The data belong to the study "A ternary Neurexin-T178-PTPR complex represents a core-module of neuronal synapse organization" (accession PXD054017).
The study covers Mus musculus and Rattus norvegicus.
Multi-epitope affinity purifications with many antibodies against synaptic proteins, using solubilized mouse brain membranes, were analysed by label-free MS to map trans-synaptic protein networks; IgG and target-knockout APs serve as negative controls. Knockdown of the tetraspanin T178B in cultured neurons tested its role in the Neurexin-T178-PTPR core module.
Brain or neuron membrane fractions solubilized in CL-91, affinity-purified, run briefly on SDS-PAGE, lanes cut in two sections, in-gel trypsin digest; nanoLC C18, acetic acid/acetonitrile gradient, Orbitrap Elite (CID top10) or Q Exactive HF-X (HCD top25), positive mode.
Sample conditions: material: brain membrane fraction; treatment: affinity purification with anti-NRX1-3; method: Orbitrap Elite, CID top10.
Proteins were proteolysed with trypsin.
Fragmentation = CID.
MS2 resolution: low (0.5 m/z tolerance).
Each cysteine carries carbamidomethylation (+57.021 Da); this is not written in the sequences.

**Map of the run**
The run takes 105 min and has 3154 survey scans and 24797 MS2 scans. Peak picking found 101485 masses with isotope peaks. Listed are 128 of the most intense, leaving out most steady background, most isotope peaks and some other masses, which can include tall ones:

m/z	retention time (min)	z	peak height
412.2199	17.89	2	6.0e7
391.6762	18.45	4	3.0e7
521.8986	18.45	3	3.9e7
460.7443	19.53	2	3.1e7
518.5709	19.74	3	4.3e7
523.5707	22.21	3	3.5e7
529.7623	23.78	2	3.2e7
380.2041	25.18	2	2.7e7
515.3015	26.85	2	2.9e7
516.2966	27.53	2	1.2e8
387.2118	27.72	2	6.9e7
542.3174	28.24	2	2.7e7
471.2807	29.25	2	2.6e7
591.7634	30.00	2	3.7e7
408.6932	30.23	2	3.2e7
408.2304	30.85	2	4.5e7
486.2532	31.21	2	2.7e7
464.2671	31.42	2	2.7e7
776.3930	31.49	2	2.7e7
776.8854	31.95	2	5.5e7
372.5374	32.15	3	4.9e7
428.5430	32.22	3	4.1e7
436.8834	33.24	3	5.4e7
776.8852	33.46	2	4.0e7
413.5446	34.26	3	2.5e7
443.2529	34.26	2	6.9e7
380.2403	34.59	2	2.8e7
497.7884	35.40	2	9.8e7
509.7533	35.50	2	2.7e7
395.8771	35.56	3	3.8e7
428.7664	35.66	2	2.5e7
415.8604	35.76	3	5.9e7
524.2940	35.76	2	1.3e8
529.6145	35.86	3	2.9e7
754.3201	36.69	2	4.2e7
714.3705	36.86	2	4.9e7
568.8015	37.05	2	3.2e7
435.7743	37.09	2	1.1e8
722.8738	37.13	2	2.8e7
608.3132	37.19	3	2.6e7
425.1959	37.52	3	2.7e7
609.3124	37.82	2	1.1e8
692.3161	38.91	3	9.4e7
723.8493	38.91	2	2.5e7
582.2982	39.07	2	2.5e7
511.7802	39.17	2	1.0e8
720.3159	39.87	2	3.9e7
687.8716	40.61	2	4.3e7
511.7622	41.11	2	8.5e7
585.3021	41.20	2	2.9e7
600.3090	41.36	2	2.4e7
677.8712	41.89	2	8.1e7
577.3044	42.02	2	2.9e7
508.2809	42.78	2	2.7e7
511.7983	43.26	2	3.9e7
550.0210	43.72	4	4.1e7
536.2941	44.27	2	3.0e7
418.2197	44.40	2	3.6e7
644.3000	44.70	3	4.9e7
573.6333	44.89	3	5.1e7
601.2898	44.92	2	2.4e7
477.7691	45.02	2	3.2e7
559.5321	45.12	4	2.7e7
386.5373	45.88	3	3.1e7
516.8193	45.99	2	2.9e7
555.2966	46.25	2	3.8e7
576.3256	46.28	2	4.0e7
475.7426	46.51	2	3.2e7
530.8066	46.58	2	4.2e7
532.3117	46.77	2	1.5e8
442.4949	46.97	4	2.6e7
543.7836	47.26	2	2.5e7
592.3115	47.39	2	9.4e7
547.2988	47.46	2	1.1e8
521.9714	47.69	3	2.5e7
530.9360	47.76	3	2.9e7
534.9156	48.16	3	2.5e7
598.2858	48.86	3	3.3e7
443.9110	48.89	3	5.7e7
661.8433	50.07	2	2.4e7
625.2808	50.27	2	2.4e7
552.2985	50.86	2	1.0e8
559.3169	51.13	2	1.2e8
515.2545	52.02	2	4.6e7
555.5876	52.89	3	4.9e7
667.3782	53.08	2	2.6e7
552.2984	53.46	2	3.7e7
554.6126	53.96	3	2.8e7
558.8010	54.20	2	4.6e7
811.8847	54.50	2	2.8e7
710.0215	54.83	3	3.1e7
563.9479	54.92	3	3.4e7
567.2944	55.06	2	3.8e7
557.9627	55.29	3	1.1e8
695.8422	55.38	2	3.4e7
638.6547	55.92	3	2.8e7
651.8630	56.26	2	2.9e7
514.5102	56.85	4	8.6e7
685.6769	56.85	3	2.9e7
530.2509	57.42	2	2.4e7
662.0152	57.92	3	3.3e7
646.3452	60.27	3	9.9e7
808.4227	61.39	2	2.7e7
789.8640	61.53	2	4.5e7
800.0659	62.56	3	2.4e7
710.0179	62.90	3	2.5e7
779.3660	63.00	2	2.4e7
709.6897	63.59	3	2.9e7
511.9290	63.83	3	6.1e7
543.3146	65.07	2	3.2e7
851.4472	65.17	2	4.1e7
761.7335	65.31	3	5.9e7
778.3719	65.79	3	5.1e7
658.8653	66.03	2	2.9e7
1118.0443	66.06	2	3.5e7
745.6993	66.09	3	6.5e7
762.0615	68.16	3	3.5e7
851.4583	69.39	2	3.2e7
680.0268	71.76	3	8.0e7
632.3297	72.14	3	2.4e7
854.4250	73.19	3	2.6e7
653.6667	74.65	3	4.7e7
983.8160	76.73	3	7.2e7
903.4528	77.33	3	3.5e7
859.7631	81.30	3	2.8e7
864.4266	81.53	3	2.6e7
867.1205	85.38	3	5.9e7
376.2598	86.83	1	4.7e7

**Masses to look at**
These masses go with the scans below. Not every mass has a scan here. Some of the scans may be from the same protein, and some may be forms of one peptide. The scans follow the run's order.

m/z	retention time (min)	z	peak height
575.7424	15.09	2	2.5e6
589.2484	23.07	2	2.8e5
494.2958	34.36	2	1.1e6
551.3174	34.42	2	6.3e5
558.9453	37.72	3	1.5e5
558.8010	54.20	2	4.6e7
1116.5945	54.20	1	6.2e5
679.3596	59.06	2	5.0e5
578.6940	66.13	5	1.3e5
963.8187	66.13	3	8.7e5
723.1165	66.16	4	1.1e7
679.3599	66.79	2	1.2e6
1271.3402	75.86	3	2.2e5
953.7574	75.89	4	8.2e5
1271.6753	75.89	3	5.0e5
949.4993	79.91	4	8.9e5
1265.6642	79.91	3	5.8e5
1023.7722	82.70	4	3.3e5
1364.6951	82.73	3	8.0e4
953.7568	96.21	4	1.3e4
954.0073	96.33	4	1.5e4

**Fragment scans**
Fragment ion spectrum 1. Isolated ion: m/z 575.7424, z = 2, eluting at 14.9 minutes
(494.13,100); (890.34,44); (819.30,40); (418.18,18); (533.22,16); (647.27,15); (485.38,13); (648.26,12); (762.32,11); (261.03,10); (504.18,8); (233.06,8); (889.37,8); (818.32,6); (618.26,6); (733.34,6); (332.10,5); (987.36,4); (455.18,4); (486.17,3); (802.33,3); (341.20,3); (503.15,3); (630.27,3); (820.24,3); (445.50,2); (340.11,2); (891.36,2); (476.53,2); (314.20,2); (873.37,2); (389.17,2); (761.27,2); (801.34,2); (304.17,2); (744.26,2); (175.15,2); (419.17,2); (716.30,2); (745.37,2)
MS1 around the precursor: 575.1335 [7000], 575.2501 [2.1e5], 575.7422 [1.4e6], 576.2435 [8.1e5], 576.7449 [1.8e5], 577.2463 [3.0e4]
Peak assignments: 175.15 [y(1)], 233.06 [a(2)], 261.03 [b(2)], 314.20 [b(3)-H2O], 332.10 [b(3)], 389.17 [b(4)], 418.18 [y(3)], 419.17 [y(3) isotope], 485.38 [y(9)-H2O^2], 494.13 [y(9)^2], 504.18 [b(5)], 533.22 [y(4)], 618.26 [b(6)], 630.27 [y(5)-NH3], 647.27 [y(5)], 733.34 [b(7)], 744.26 [y(6)-H2O], 762.32 [y(6)], 802.33 [y(7)-NH3], 819.30 [y(7)], 820.24 [y(7) isotope], 890.34 [y(8)], 891.36 [y(8) isotope], 987.36 [y(9)]
Best hit: YPAGN[Deamidated]NDNER
Certainty: more likely than not, 70%
Next best: YPAGNN[Deamidated]DNER (less likely, 30%)
Source protein: Neurexin-1 (Nrxn1, Q9CS84)

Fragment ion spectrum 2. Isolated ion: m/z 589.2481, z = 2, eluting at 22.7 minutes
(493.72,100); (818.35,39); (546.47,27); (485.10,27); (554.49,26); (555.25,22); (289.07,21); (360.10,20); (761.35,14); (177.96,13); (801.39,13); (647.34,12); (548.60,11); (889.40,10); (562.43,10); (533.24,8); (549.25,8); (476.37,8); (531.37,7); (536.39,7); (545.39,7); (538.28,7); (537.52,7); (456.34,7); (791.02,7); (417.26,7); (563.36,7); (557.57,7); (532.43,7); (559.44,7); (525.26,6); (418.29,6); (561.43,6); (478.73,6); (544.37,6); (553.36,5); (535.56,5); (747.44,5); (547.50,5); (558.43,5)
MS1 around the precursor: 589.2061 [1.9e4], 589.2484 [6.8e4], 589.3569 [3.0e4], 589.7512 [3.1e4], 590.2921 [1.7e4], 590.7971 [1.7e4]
Peak assignments: 289.07 [b(2)], 360.10 [b(3)], 417.26 [b(4)], 493.72 [y(9)^2], 531.37 [b(5)], 533.24 [y(4)], 647.34 [y(5)], 761.35 [y(6)], 801.39 [y(7)-NH3], 818.35 [y(7)], 889.40 [y(8)]
Best hit: [Formyl]-YPAGNNDNER
Certainty: highly likely, 90%
Source protein: Neurexin-1 (Nrxn1, Q9CS84)

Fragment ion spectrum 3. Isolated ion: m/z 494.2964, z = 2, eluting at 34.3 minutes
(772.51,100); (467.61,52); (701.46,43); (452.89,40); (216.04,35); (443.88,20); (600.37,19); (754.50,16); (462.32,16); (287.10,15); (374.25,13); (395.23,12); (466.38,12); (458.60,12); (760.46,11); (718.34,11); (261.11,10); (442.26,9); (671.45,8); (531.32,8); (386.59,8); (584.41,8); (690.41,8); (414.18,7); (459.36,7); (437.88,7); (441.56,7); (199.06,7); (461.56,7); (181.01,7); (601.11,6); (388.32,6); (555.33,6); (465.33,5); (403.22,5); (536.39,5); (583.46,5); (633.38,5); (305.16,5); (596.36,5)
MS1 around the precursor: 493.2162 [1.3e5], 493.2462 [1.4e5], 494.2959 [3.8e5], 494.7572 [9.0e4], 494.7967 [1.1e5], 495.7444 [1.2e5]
Peak assignments: 199.06 [b(2)-NH3], 216.04 [b(2)], 261.11 [y(3)], 287.10 [b(3)], 374.25 [y(4)], 596.36 [b(6)-H2O], 600.37 [y(6)], 701.46 [y(7)], 754.50 [y(8)-H2O], 772.51 [y(8)]
Best hit: SQATIIIGGK
Certainty: almost certain, 99%
Source protein: Neurexin-1 (Nrxn1, Q9CS84)

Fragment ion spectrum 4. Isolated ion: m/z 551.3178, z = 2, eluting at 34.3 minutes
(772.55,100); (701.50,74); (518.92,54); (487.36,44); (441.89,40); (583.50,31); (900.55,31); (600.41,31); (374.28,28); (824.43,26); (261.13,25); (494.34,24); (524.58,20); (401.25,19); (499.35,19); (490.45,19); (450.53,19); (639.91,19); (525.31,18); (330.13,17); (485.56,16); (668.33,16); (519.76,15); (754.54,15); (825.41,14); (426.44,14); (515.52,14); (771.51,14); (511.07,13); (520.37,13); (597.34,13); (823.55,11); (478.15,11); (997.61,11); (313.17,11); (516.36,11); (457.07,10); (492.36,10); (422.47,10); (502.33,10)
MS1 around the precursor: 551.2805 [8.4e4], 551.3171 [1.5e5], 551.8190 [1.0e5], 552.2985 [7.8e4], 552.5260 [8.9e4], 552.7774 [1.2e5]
Against scan 3, this peptide measures about 114.04 Da heavier. The peaks in common include that scan's y(3), y(4), y(6), y(7) and y(8). Shifted by that mass: that scan's b(2) to 330.13 (b(3) here), b(3) to 401.25 (b(4) here).
Peak assignments: 261.13 [y(3)], 313.17 [b(3)-NH3], 330.13 [b(3)], 374.28 [y(4)], 401.25 [b(4)], 487.36 [y(5)], 494.34 [y(10)^2], 502.33 [b(5)], 597.34 [b(6)-H2O], 600.41 [y(6)], 701.50 [y(7)], 754.54 [y(8)-H2O], 772.55 [y(8)], 823.55 [b(8)-H2O], 824.43 [b(8)-NH3], 825.41 [b(8)-NH3 isotope], 900.55 [y(9)]
Best hit: NSQATIIIGGK
Certainty: almost certain, 99%
Source protein: Neurexin-1 (Nrxn1, Q9CS84)

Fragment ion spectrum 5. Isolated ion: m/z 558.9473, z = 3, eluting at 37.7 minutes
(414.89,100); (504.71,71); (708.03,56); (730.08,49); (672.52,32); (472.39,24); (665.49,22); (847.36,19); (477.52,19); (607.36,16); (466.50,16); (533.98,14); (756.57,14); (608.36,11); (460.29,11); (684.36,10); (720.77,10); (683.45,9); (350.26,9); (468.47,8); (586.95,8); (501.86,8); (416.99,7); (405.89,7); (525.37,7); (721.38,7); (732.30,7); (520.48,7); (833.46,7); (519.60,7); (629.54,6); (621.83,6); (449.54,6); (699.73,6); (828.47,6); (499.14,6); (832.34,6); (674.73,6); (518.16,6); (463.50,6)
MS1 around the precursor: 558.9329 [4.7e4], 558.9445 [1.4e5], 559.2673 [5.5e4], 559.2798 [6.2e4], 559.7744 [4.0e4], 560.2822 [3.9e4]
Peak assignments: 350.26 [y(6)^2], 414.89 [y(7)^2], 472.39 [y(8)^2 or y(13)^3], 504.71 [y(14)^3], 525.37 [y(5)-H2O], 586.95 [y(10)^2], 672.52 [y(12)^2], 708.03 [y(13)^2], 732.30 [b(7)], 756.57 [y(14)^2], 828.47 [y(7)], 847.36 [b(8)]
Best hit: YPAGNNDN[Deamidated]ERLAIAR
Certainty: almost certain, 98%
Source protein: Neurexin-1 (Nrxn1, Q9CS84)

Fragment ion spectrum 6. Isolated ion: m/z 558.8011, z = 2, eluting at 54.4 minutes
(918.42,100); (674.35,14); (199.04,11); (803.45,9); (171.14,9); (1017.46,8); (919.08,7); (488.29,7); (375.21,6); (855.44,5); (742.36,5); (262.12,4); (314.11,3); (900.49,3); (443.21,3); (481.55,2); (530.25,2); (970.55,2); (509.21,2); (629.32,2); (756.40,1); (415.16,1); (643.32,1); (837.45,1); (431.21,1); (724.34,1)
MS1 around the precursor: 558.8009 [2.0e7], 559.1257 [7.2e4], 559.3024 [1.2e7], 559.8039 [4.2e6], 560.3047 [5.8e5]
Peak assignments: 171.14 [a(2)], 199.04 [b(2)], 262.12 [y(2)], 314.11 [b(3)], 375.21 [y(3)], 443.21 [b(4)], 488.29 [y(4)], 629.32 [b(5)], 674.35 [y(5)], 724.34 [b(6)-H2O], 742.36 [b(6)], 803.45 [y(6)], 837.45 [b(7)-H2O], 855.44 [b(7)], 900.49 [y(7)-H2O], 918.42 [y(7)], 970.55 [b(8)], 1017.46 [y(8)]
Best hit: VVDEWLLDK
Certainty: almost certain, 99%
Source protein: Neurexin-1 (Nrxn1, Q9CS84) (or a close relative)

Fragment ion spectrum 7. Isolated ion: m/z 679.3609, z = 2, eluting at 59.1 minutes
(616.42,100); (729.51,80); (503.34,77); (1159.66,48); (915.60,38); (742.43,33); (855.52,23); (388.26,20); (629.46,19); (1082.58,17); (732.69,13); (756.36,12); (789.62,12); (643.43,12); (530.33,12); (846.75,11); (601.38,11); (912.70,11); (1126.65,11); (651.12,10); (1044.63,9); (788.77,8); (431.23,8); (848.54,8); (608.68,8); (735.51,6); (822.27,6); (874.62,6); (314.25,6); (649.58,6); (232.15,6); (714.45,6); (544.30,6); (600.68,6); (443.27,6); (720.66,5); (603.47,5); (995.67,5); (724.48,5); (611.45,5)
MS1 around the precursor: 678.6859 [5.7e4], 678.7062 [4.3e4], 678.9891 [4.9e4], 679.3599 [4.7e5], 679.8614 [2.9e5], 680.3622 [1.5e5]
Relative to scan 6, the neutral mass is about 241.12 Da heavier. Recurring here: that scan's b(3), b(4), b(5), b(6) and b(7). Shifted by that mass: scan 6's y(2) to 503.34 (y(4) here), y(3) to 616.42 (y(5) here), y(4) to 729.51 (y(6) here), y(5) to 915.60 (y(7) here), y(6) to 1044.63 (y(8) here).
Peak assignments: 232.15 [y(2)], 314.25 [b(3)], 388.26 [y(3)], 443.27 [b(4)], 503.34 [y(4)], 601.38 [a(5)], 611.45 [b(5)-H2O], 616.42 [y(5)], 629.46 [b(5)], 714.45 [a(6)], 724.48 [b(6)-H2O], 729.51 [y(6)], 742.43 [b(6)], 855.52 [b(7)], 915.60 [y(7)], 1044.63 [y(8)], 1126.65 [b(9)], 1159.66 [y(9)]
Best hit: VVDEWLLDK[Formyl]GR
Certainty: highly likely, 90%
Source protein: Neurexin-1 (Nrxn1, Q9CS84) (or a close relative)

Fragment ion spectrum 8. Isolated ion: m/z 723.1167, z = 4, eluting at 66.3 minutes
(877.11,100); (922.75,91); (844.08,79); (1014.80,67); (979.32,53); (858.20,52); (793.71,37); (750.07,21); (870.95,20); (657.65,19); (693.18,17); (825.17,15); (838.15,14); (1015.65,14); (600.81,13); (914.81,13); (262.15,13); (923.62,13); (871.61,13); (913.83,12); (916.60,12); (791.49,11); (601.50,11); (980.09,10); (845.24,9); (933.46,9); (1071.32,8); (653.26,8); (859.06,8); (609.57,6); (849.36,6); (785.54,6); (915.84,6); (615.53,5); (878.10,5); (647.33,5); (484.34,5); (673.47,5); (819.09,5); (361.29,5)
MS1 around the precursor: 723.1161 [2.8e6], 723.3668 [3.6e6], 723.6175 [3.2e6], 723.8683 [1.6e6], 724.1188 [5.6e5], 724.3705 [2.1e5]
Peak assignments: 262.15 [b(2)], 361.29 [b(3)], 600.81 [y(10)^2], 615.53 [y(16)^3], 657.65 [y(11)^2], 673.47 [y(5)], 693.18 [y(12)^2], 750.07 [y(13)^2], 791.49 [y(21)^3], 793.71 [y(14)^2], 825.17 [y(22)^3], 844.08 [y(23)^3], 858.20 [y(15)^2], 877.11 [y(24)^3], 914.81 [y(25)^3], 922.75 [y(16)^2], 933.46 [b(9)], 979.32 [y(17)^2], 1014.80 [y(18)^2], 1071.32 [y(19)^2]
Best hit: FNVGTDDIAIEESNAIINDGKYHVVR
Certainty: almost certain, 99%
Source protein: Neurexin-1 (Nrxn1, Q9CS84)

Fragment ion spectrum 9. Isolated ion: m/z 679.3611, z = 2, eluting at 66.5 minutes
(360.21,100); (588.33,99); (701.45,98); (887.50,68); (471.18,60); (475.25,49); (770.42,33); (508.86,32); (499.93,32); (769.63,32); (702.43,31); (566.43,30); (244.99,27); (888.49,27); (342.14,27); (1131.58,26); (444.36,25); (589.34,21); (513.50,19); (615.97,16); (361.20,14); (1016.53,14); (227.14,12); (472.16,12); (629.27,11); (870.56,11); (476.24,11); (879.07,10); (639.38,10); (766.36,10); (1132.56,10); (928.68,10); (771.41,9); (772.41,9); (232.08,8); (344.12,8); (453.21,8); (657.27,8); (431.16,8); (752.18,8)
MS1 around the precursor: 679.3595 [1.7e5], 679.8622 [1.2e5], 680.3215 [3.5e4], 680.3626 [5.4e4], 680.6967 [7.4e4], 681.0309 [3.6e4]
Peak assignments: 227.14 [b(2)], 232.08 [y(2)], 342.14 [b(3)], 360.21 [y(3)], 361.20 [y(3) isotope], 444.36 [y(7)^2], 453.21 [b(4)-H2O], 471.18 [b(4)], 472.16 [b(4) isotope], 475.25 [y(4)], 476.24 [y(4) isotope], 508.86 [y(8)^2], 566.43 [y(9)^2], 588.33 [y(5)], 589.34 [y(5) isotope], 615.97 [y(10)^2], 629.27 [a(5)], 657.27 [b(5)], 701.45 [y(6)], 702.43 [y(6) isotope], 752.18 [b(6)-H2O], 770.42 [b(6)], 771.41 [b(6) isotope], 870.56 [y(7)-NH3], 887.50 [y(7)], 888.49 [y(7) isotope], 1016.53 [y(8)], 1131.58 [y(9)], 1132.56 [y(9) isotope]
Best hit: [Formyl]-VVDEWLLDKGR
Certainty: highly likely, 90%
Source protein: Neurexin-1 (Nrxn1, Q9CS84) (or a close relative)

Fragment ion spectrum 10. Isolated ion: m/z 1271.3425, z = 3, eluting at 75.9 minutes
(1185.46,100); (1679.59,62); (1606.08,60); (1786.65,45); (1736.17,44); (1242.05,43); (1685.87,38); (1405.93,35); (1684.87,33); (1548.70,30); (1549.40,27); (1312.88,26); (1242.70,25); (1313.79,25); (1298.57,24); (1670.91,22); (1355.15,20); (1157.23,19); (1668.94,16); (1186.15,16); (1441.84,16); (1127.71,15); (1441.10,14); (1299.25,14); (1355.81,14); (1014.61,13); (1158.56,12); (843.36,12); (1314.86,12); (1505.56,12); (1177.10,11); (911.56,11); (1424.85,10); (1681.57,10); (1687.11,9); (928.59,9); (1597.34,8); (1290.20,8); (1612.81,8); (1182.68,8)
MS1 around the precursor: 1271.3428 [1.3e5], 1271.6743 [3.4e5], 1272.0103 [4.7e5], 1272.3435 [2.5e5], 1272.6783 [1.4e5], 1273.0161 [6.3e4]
Peak assignments: 843.36 [y(15)^2 or b(16)^2], 1014.61 [y(9)], 1127.71 [y(10)], 1185.46 [y(22)^2], 1242.05 [y(23)^2], 1298.57 [y(24)^2], 1312.88 [y(12) or b(12)-H2O], 1355.15 [y(25)^2], 1441.10 [y(27)^2], 1548.70 [y(29)^2], 1668.94 [b(16)-NH3], 1684.87 [y(15)], 1685.87 [b(16)]
Best hit: QLTIFNSQATIIIGGKEQGQPFQGQLSGLYYNGLK
Certainty: highly likely, 90%
Source protein: Neurexin-1 (Nrxn1, Q9CS84)

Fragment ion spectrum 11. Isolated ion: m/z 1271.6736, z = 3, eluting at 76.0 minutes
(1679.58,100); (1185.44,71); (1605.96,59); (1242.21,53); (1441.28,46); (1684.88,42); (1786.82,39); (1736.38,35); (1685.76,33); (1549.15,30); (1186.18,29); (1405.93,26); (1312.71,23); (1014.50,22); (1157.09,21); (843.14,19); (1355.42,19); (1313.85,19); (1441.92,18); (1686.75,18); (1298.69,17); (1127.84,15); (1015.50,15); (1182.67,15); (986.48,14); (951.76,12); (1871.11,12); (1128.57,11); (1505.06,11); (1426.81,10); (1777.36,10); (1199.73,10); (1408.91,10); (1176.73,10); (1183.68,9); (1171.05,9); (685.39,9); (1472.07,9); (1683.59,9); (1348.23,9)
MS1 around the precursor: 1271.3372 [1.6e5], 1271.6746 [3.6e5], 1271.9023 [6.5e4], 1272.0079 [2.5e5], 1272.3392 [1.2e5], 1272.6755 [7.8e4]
Compared with scan 10, the neutral mass is about 0.99 Da heavier. The peaks in common include that scan's y(22)^2, y(23)^2, y(24)^2, y(25)^2, y(27)^2 and y(29)^2.
Peak assignments: 986.48 [b(9)-NH3], 1128.57 [y(10)], 1157.09 [y(21)^2], 1176.73 [y(22)-H2O^2], 1185.44 [y(22)^2], 1199.73 [b(11)-H2O], 1242.21 [y(23)^2], 1298.69 [y(24)^2], 1312.71 [b(12)-H2O], 1313.85 [b(12)-H2O isotope], 1355.42 [y(25)^2], 1405.93 [y(26)^2], 1426.81 [b(13)-NH3], 1441.28 [y(27)^2], 1472.07 [b(28)^2], 1505.06 [y(28)^2], 1549.15 [y(29)^2], 1605.96 [y(30)^2], 1679.58 [y(31)^2], 1736.38 [y(32)^2], 1777.36 [b(33)^2 or y(33)-H2O^2], 1786.82 [y(33)^2], 1871.11 [y(17)]
Best hit: QLTIFNSQATIIIGGKEQGQPFQGQLSGLYYN[Deamidated]GLK
Certainty: about even, 60%
Next best: QLTIFNSQATIIIGGKEQGQPFQGQ[Deamidated]LSGLYYNGLK (less likely, 10%); QLTIFNSQATIIIGGKEQGQPFQ[Deamidated]GQLSGLYYNGLK (less likely, 10%); QLTIFNSQATIIIGGKEQGQ[Deamidated]PFQGQLSGLYYNGLK (less likely, 10%)
Source protein: Neurexin-1 (Nrxn1, Q9CS84)

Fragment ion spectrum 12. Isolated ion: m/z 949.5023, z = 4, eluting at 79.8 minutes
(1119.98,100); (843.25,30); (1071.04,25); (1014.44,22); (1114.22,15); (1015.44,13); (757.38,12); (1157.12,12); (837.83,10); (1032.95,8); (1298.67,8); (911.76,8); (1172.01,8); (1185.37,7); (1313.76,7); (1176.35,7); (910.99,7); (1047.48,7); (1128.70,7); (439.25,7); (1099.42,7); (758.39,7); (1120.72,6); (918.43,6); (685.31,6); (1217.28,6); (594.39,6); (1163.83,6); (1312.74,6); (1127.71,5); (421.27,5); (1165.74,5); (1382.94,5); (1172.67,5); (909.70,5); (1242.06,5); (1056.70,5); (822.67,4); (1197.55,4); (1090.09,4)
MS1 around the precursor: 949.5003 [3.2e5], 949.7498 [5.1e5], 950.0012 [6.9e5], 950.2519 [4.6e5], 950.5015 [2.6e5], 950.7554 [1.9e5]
Compared with scan 10, this peptide measures about 17.03 Da lighter. Recurring here: that scan's y(9), y(10) and y(24)^2.
Peak assignments: 421.27 [b(4)-H2O], 439.25 [b(4)], 594.39 [y(5)], 757.38 [y(6)], 758.39 [y(6) isotope], 843.25 [y(15)^2], 1014.44 [y(9)], 1015.44 [y(9) isotope], 1032.95 [y(29)^3], 1071.04 [y(30)^3], 1119.98 [y(31)^3], 1127.71 [y(10)], 1172.67 [a(11)], 1298.67 [y(24)^2], 1312.74 [y(12)], 1313.76 [b(12)]
Best hit: [Gln->pyro-Glu]-QLTIFNSQATIIIGGKEQGQPFQGQLSGLYYNGLK
Certainty: highly likely, 90%
Source protein: Neurexin-1 (Nrxn1, Q9CS84)

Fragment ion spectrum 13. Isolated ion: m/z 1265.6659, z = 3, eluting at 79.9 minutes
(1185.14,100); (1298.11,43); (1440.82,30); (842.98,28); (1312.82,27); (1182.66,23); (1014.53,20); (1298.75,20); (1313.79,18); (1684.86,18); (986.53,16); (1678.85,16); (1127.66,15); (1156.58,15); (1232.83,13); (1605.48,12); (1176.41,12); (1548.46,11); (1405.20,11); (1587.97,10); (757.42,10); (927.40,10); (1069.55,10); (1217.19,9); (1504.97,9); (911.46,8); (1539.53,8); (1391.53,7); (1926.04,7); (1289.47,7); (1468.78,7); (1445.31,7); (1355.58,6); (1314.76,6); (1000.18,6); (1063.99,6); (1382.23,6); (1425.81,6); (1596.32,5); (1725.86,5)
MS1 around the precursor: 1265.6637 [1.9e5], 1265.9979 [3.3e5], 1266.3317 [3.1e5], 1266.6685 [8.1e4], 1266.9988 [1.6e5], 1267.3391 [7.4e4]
Same neutral mass as scan 12, at another charge and at about the same time. The peaks in common include that scan's y(6), y(9), y(10), y(12) and y(15)^2.
Peak assignments: 757.42 [y(6)], 842.98 [y(15)^2], 927.40 [y(8)], 986.53 [b(9)], 1014.53 [y(9)], 1063.99 [y(19)^2], 1069.55 [b(10)-H2O], 1127.66 [y(10)], 1156.58 [y(21)^2], 1182.66 [b(11)-H2O], 1185.14 [y(22)^2], 1232.83 [y(23)-H2O^2], 1298.11 [y(24)^2], 1312.82 [y(12)], 1382.23 [b(26)-H2O^2], 1391.53 [b(26)^2], 1405.20 [y(26)^2], 1425.81 [b(27)-H2O^2], 1440.82 [y(13)], 1504.97 [y(28)^2], 1539.53 [y(29)-H2O^2], 1548.46 [y(29)^2], 1587.97 [y(14)], 1596.32 [y(30)-H2O^2], 1605.48 [y(30)^2], 1678.85 [y(31)^2], 1684.86 [y(15)], 1926.04 [b(18)]
Best hit: [Gln->pyro-Glu]-QLTIFNSQATIIIGGKEQGQPFQGQLSGLYYNGLK
Certainty: almost certain, 99%
Source protein: Neurexin-1 (Nrxn1, Q9CS84)

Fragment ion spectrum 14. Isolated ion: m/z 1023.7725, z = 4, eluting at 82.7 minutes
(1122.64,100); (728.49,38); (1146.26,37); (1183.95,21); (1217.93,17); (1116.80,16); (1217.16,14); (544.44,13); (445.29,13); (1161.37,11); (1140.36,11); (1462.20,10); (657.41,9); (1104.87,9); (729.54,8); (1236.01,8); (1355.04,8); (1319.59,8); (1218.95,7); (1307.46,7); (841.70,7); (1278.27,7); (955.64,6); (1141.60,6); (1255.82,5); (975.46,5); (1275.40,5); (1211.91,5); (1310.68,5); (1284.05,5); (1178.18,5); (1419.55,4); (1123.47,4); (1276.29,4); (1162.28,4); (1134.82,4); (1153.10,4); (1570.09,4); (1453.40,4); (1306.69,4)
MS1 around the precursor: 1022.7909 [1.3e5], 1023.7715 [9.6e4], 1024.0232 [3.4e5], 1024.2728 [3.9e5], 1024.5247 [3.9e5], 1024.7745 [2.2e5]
Peak assignments: 445.29 [y(4)], 544.44 [y(5)], 657.41 [y(6)], 728.49 [y(7)], 729.54 [y(7) isotope], 841.70 [y(8)], 955.64 [y(9)], 1104.87 [b(20)^2], 1161.37 [b(21)^2], 1255.82 [y(12)], 1284.05 [b(23)^2], 1319.59 [b(24)^2], 1355.04 [b(25)^2], 1419.55 [b(26)^2]
Best hit: EQGQPFQGQLSGLYYNGLKVLNMAAENDANIAIVGNVR
Certainty: highly likely, 90%
Source protein: Neurexin-1 (Nrxn1, Q9CS84)

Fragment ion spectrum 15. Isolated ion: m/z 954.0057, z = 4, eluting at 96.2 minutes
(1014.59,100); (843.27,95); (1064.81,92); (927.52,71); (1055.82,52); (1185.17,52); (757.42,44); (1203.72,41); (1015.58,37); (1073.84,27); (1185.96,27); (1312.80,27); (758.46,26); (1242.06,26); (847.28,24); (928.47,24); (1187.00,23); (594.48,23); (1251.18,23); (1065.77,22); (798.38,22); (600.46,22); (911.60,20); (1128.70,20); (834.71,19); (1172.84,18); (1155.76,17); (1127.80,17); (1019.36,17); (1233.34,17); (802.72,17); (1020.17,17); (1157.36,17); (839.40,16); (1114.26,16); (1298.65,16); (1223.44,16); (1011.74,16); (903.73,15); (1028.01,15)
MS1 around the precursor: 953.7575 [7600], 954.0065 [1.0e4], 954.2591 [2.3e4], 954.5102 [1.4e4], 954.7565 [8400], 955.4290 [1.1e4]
Peak assignments: 594.48 [y(5)], 757.42 [y(6)], 758.46 [y(6) isotope], 843.27 [y(15)^2], 903.73 [y(25)^3], 927.52 [y(8)], 928.47 [y(8) isotope], 1014.59 [y(9)], 1015.58 [y(9) isotope], 1127.80 [y(10)], 1185.17 [y(22)^2], 1251.18 [b(23)^2], 1298.65 [y(24)^2], 1312.80 [y(12)]
Best hit: Q[Deamidated]LTIFNSQATIIIGGKEQGQPFQGQLSGLYYNGLK
Certainty: less likely, 20%
Next best: QLTIFN[Deamidated]SQATIIIGGKEQGQPFQGQLSGLYYNGLK (less likely, 15%); QLTIFNSQATIIIGGKEQGQPFQGQLSGLYYNGLK picked at isotope +1 (less likely, 10%); QLTIFNSQATIIIGGKEQGQPFQGQLSGLYYN[Deamidated]GLK (less likely, 5%)
Source protein: Neurexin-1 (Nrxn1, Q9CS84), if the peptide is right

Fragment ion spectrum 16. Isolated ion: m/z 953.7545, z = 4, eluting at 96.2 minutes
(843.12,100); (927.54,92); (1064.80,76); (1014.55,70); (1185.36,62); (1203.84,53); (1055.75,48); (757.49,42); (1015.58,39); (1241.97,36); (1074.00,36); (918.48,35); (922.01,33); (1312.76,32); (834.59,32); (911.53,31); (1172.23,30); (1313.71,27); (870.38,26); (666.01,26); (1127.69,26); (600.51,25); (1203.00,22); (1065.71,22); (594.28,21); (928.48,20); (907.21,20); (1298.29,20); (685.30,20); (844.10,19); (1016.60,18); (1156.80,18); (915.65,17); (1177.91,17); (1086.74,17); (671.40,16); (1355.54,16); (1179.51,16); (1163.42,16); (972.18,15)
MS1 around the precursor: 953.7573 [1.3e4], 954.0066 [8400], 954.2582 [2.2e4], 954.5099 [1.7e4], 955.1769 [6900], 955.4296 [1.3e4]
Same neutral mass as scan 10, in a different charge state, but 20 min later. Shared peaks include scan 10's y(9), y(10), y(22)^2, y(23)^2 and y(24)^2.
Peak assignments: 594.28 [y(5)], 666.01 [b(12)^2], 757.49 [y(6)], 843.12 [y(15)^2], 870.38 [y(7)], 907.21 [y(16)^2], 927.54 [y(8)], 928.48 [y(8) isotope], 972.18 [b(18)^2], 1014.55 [y(9)], 1015.58 [y(9) isotope], 1064.80 [b(20)^2], 1127.69 [y(10)], 1156.80 [y(21)^2], 1177.91 [b(22)-H2O^2], 1185.36 [y(22)^2], 1241.97 [y(23)^2], 1298.29 [y(24)^2], 1312.76 [y(12)]
Best hit: QLTIFNSQATIIIGGKEQGQPFQGQLSGLYYNGLK
Certainty: highly likely, 90%
Source protein: Neurexin-1 (Nrxn1, Q9CS84)

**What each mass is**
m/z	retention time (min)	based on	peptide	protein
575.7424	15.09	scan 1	YPAGN[Deamidated]NDNER (site uncertain)	Nrxn1
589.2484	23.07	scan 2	[Formyl]-YPAGNNDNER	Nrxn1
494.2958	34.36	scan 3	SQATIIIGGK	Nrxn1
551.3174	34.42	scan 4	NSQATIIIGGK	Nrxn1
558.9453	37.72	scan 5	YPAGNNDN[Deamidated]ERLAIAR	Nrxn1
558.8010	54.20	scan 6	VVDEWLLDK	Nrxn1 (or a close relative)
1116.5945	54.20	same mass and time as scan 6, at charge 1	VVDEWLLDK	Nrxn1 (or a close relative)
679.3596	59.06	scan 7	VVDEWLLDK[Formyl]GR	Nrxn1 (or a close relative)
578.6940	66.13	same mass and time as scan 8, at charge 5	FNVGTDDIAIEESNAIINDGKYHVVR	Nrxn1
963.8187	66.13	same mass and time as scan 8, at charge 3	FNVGTDDIAIEESNAIINDGKYHVVR	Nrxn1
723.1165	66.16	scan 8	FNVGTDDIAIEESNAIINDGKYHVVR	Nrxn1
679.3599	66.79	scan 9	[Formyl]-VVDEWLLDKGR	Nrxn1 (or a close relative)
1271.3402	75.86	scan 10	QLTIFNSQATIIIGGKEQGQPFQGQLSGLYYNGLK	Nrxn1
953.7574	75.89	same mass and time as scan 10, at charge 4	QLTIFNSQATIIIGGKEQGQPFQGQLSGLYYNGLK	Nrxn1
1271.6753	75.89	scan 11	QLTIFNSQATIIIGGKEQGQPFQGQLSGLYYN[Deamidated]GLK (site uncertain)	Nrxn1
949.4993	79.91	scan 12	[Gln->pyro-Glu]-QLTIFNSQATIIIGGKEQGQPFQGQLSGLYYNGLK	Nrxn1
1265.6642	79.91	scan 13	[Gln->pyro-Glu]-QLTIFNSQATIIIGGKEQGQPFQGQLSGLYYNGLK	Nrxn1
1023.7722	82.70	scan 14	EQGQPFQGQLSGLYYNGLKVLNMAAENDANIAIVGNVR	Nrxn1
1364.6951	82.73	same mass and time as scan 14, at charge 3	EQGQPFQGQLSGLYYNGLKVLNMAAENDANIAIVGNVR	Nrxn1
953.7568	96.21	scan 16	QLTIFNSQATIIIGGKEQGQPFQGQLSGLYYNGLK	Nrxn1
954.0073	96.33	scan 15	Q[Deamidated]LTIFNSQATIIIGGKEQGQPFQGQLSGLYYNGLK (only a guess)	Nrxn1, if the peptide is right

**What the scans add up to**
- Scans 1, 2, 3, 4, 5, 6, 7, 8, 9, 10, 11, 12, 13, 14 and 16: 9 peptides of Neurexin-1 (Nrxn1, Q9CS84). These scans cover residues 1198-1223, 1244-1258 and 1268-1332 of its 1514 residues. 2 of the peptides could also come from a close relative. Scan 15 may belong here too.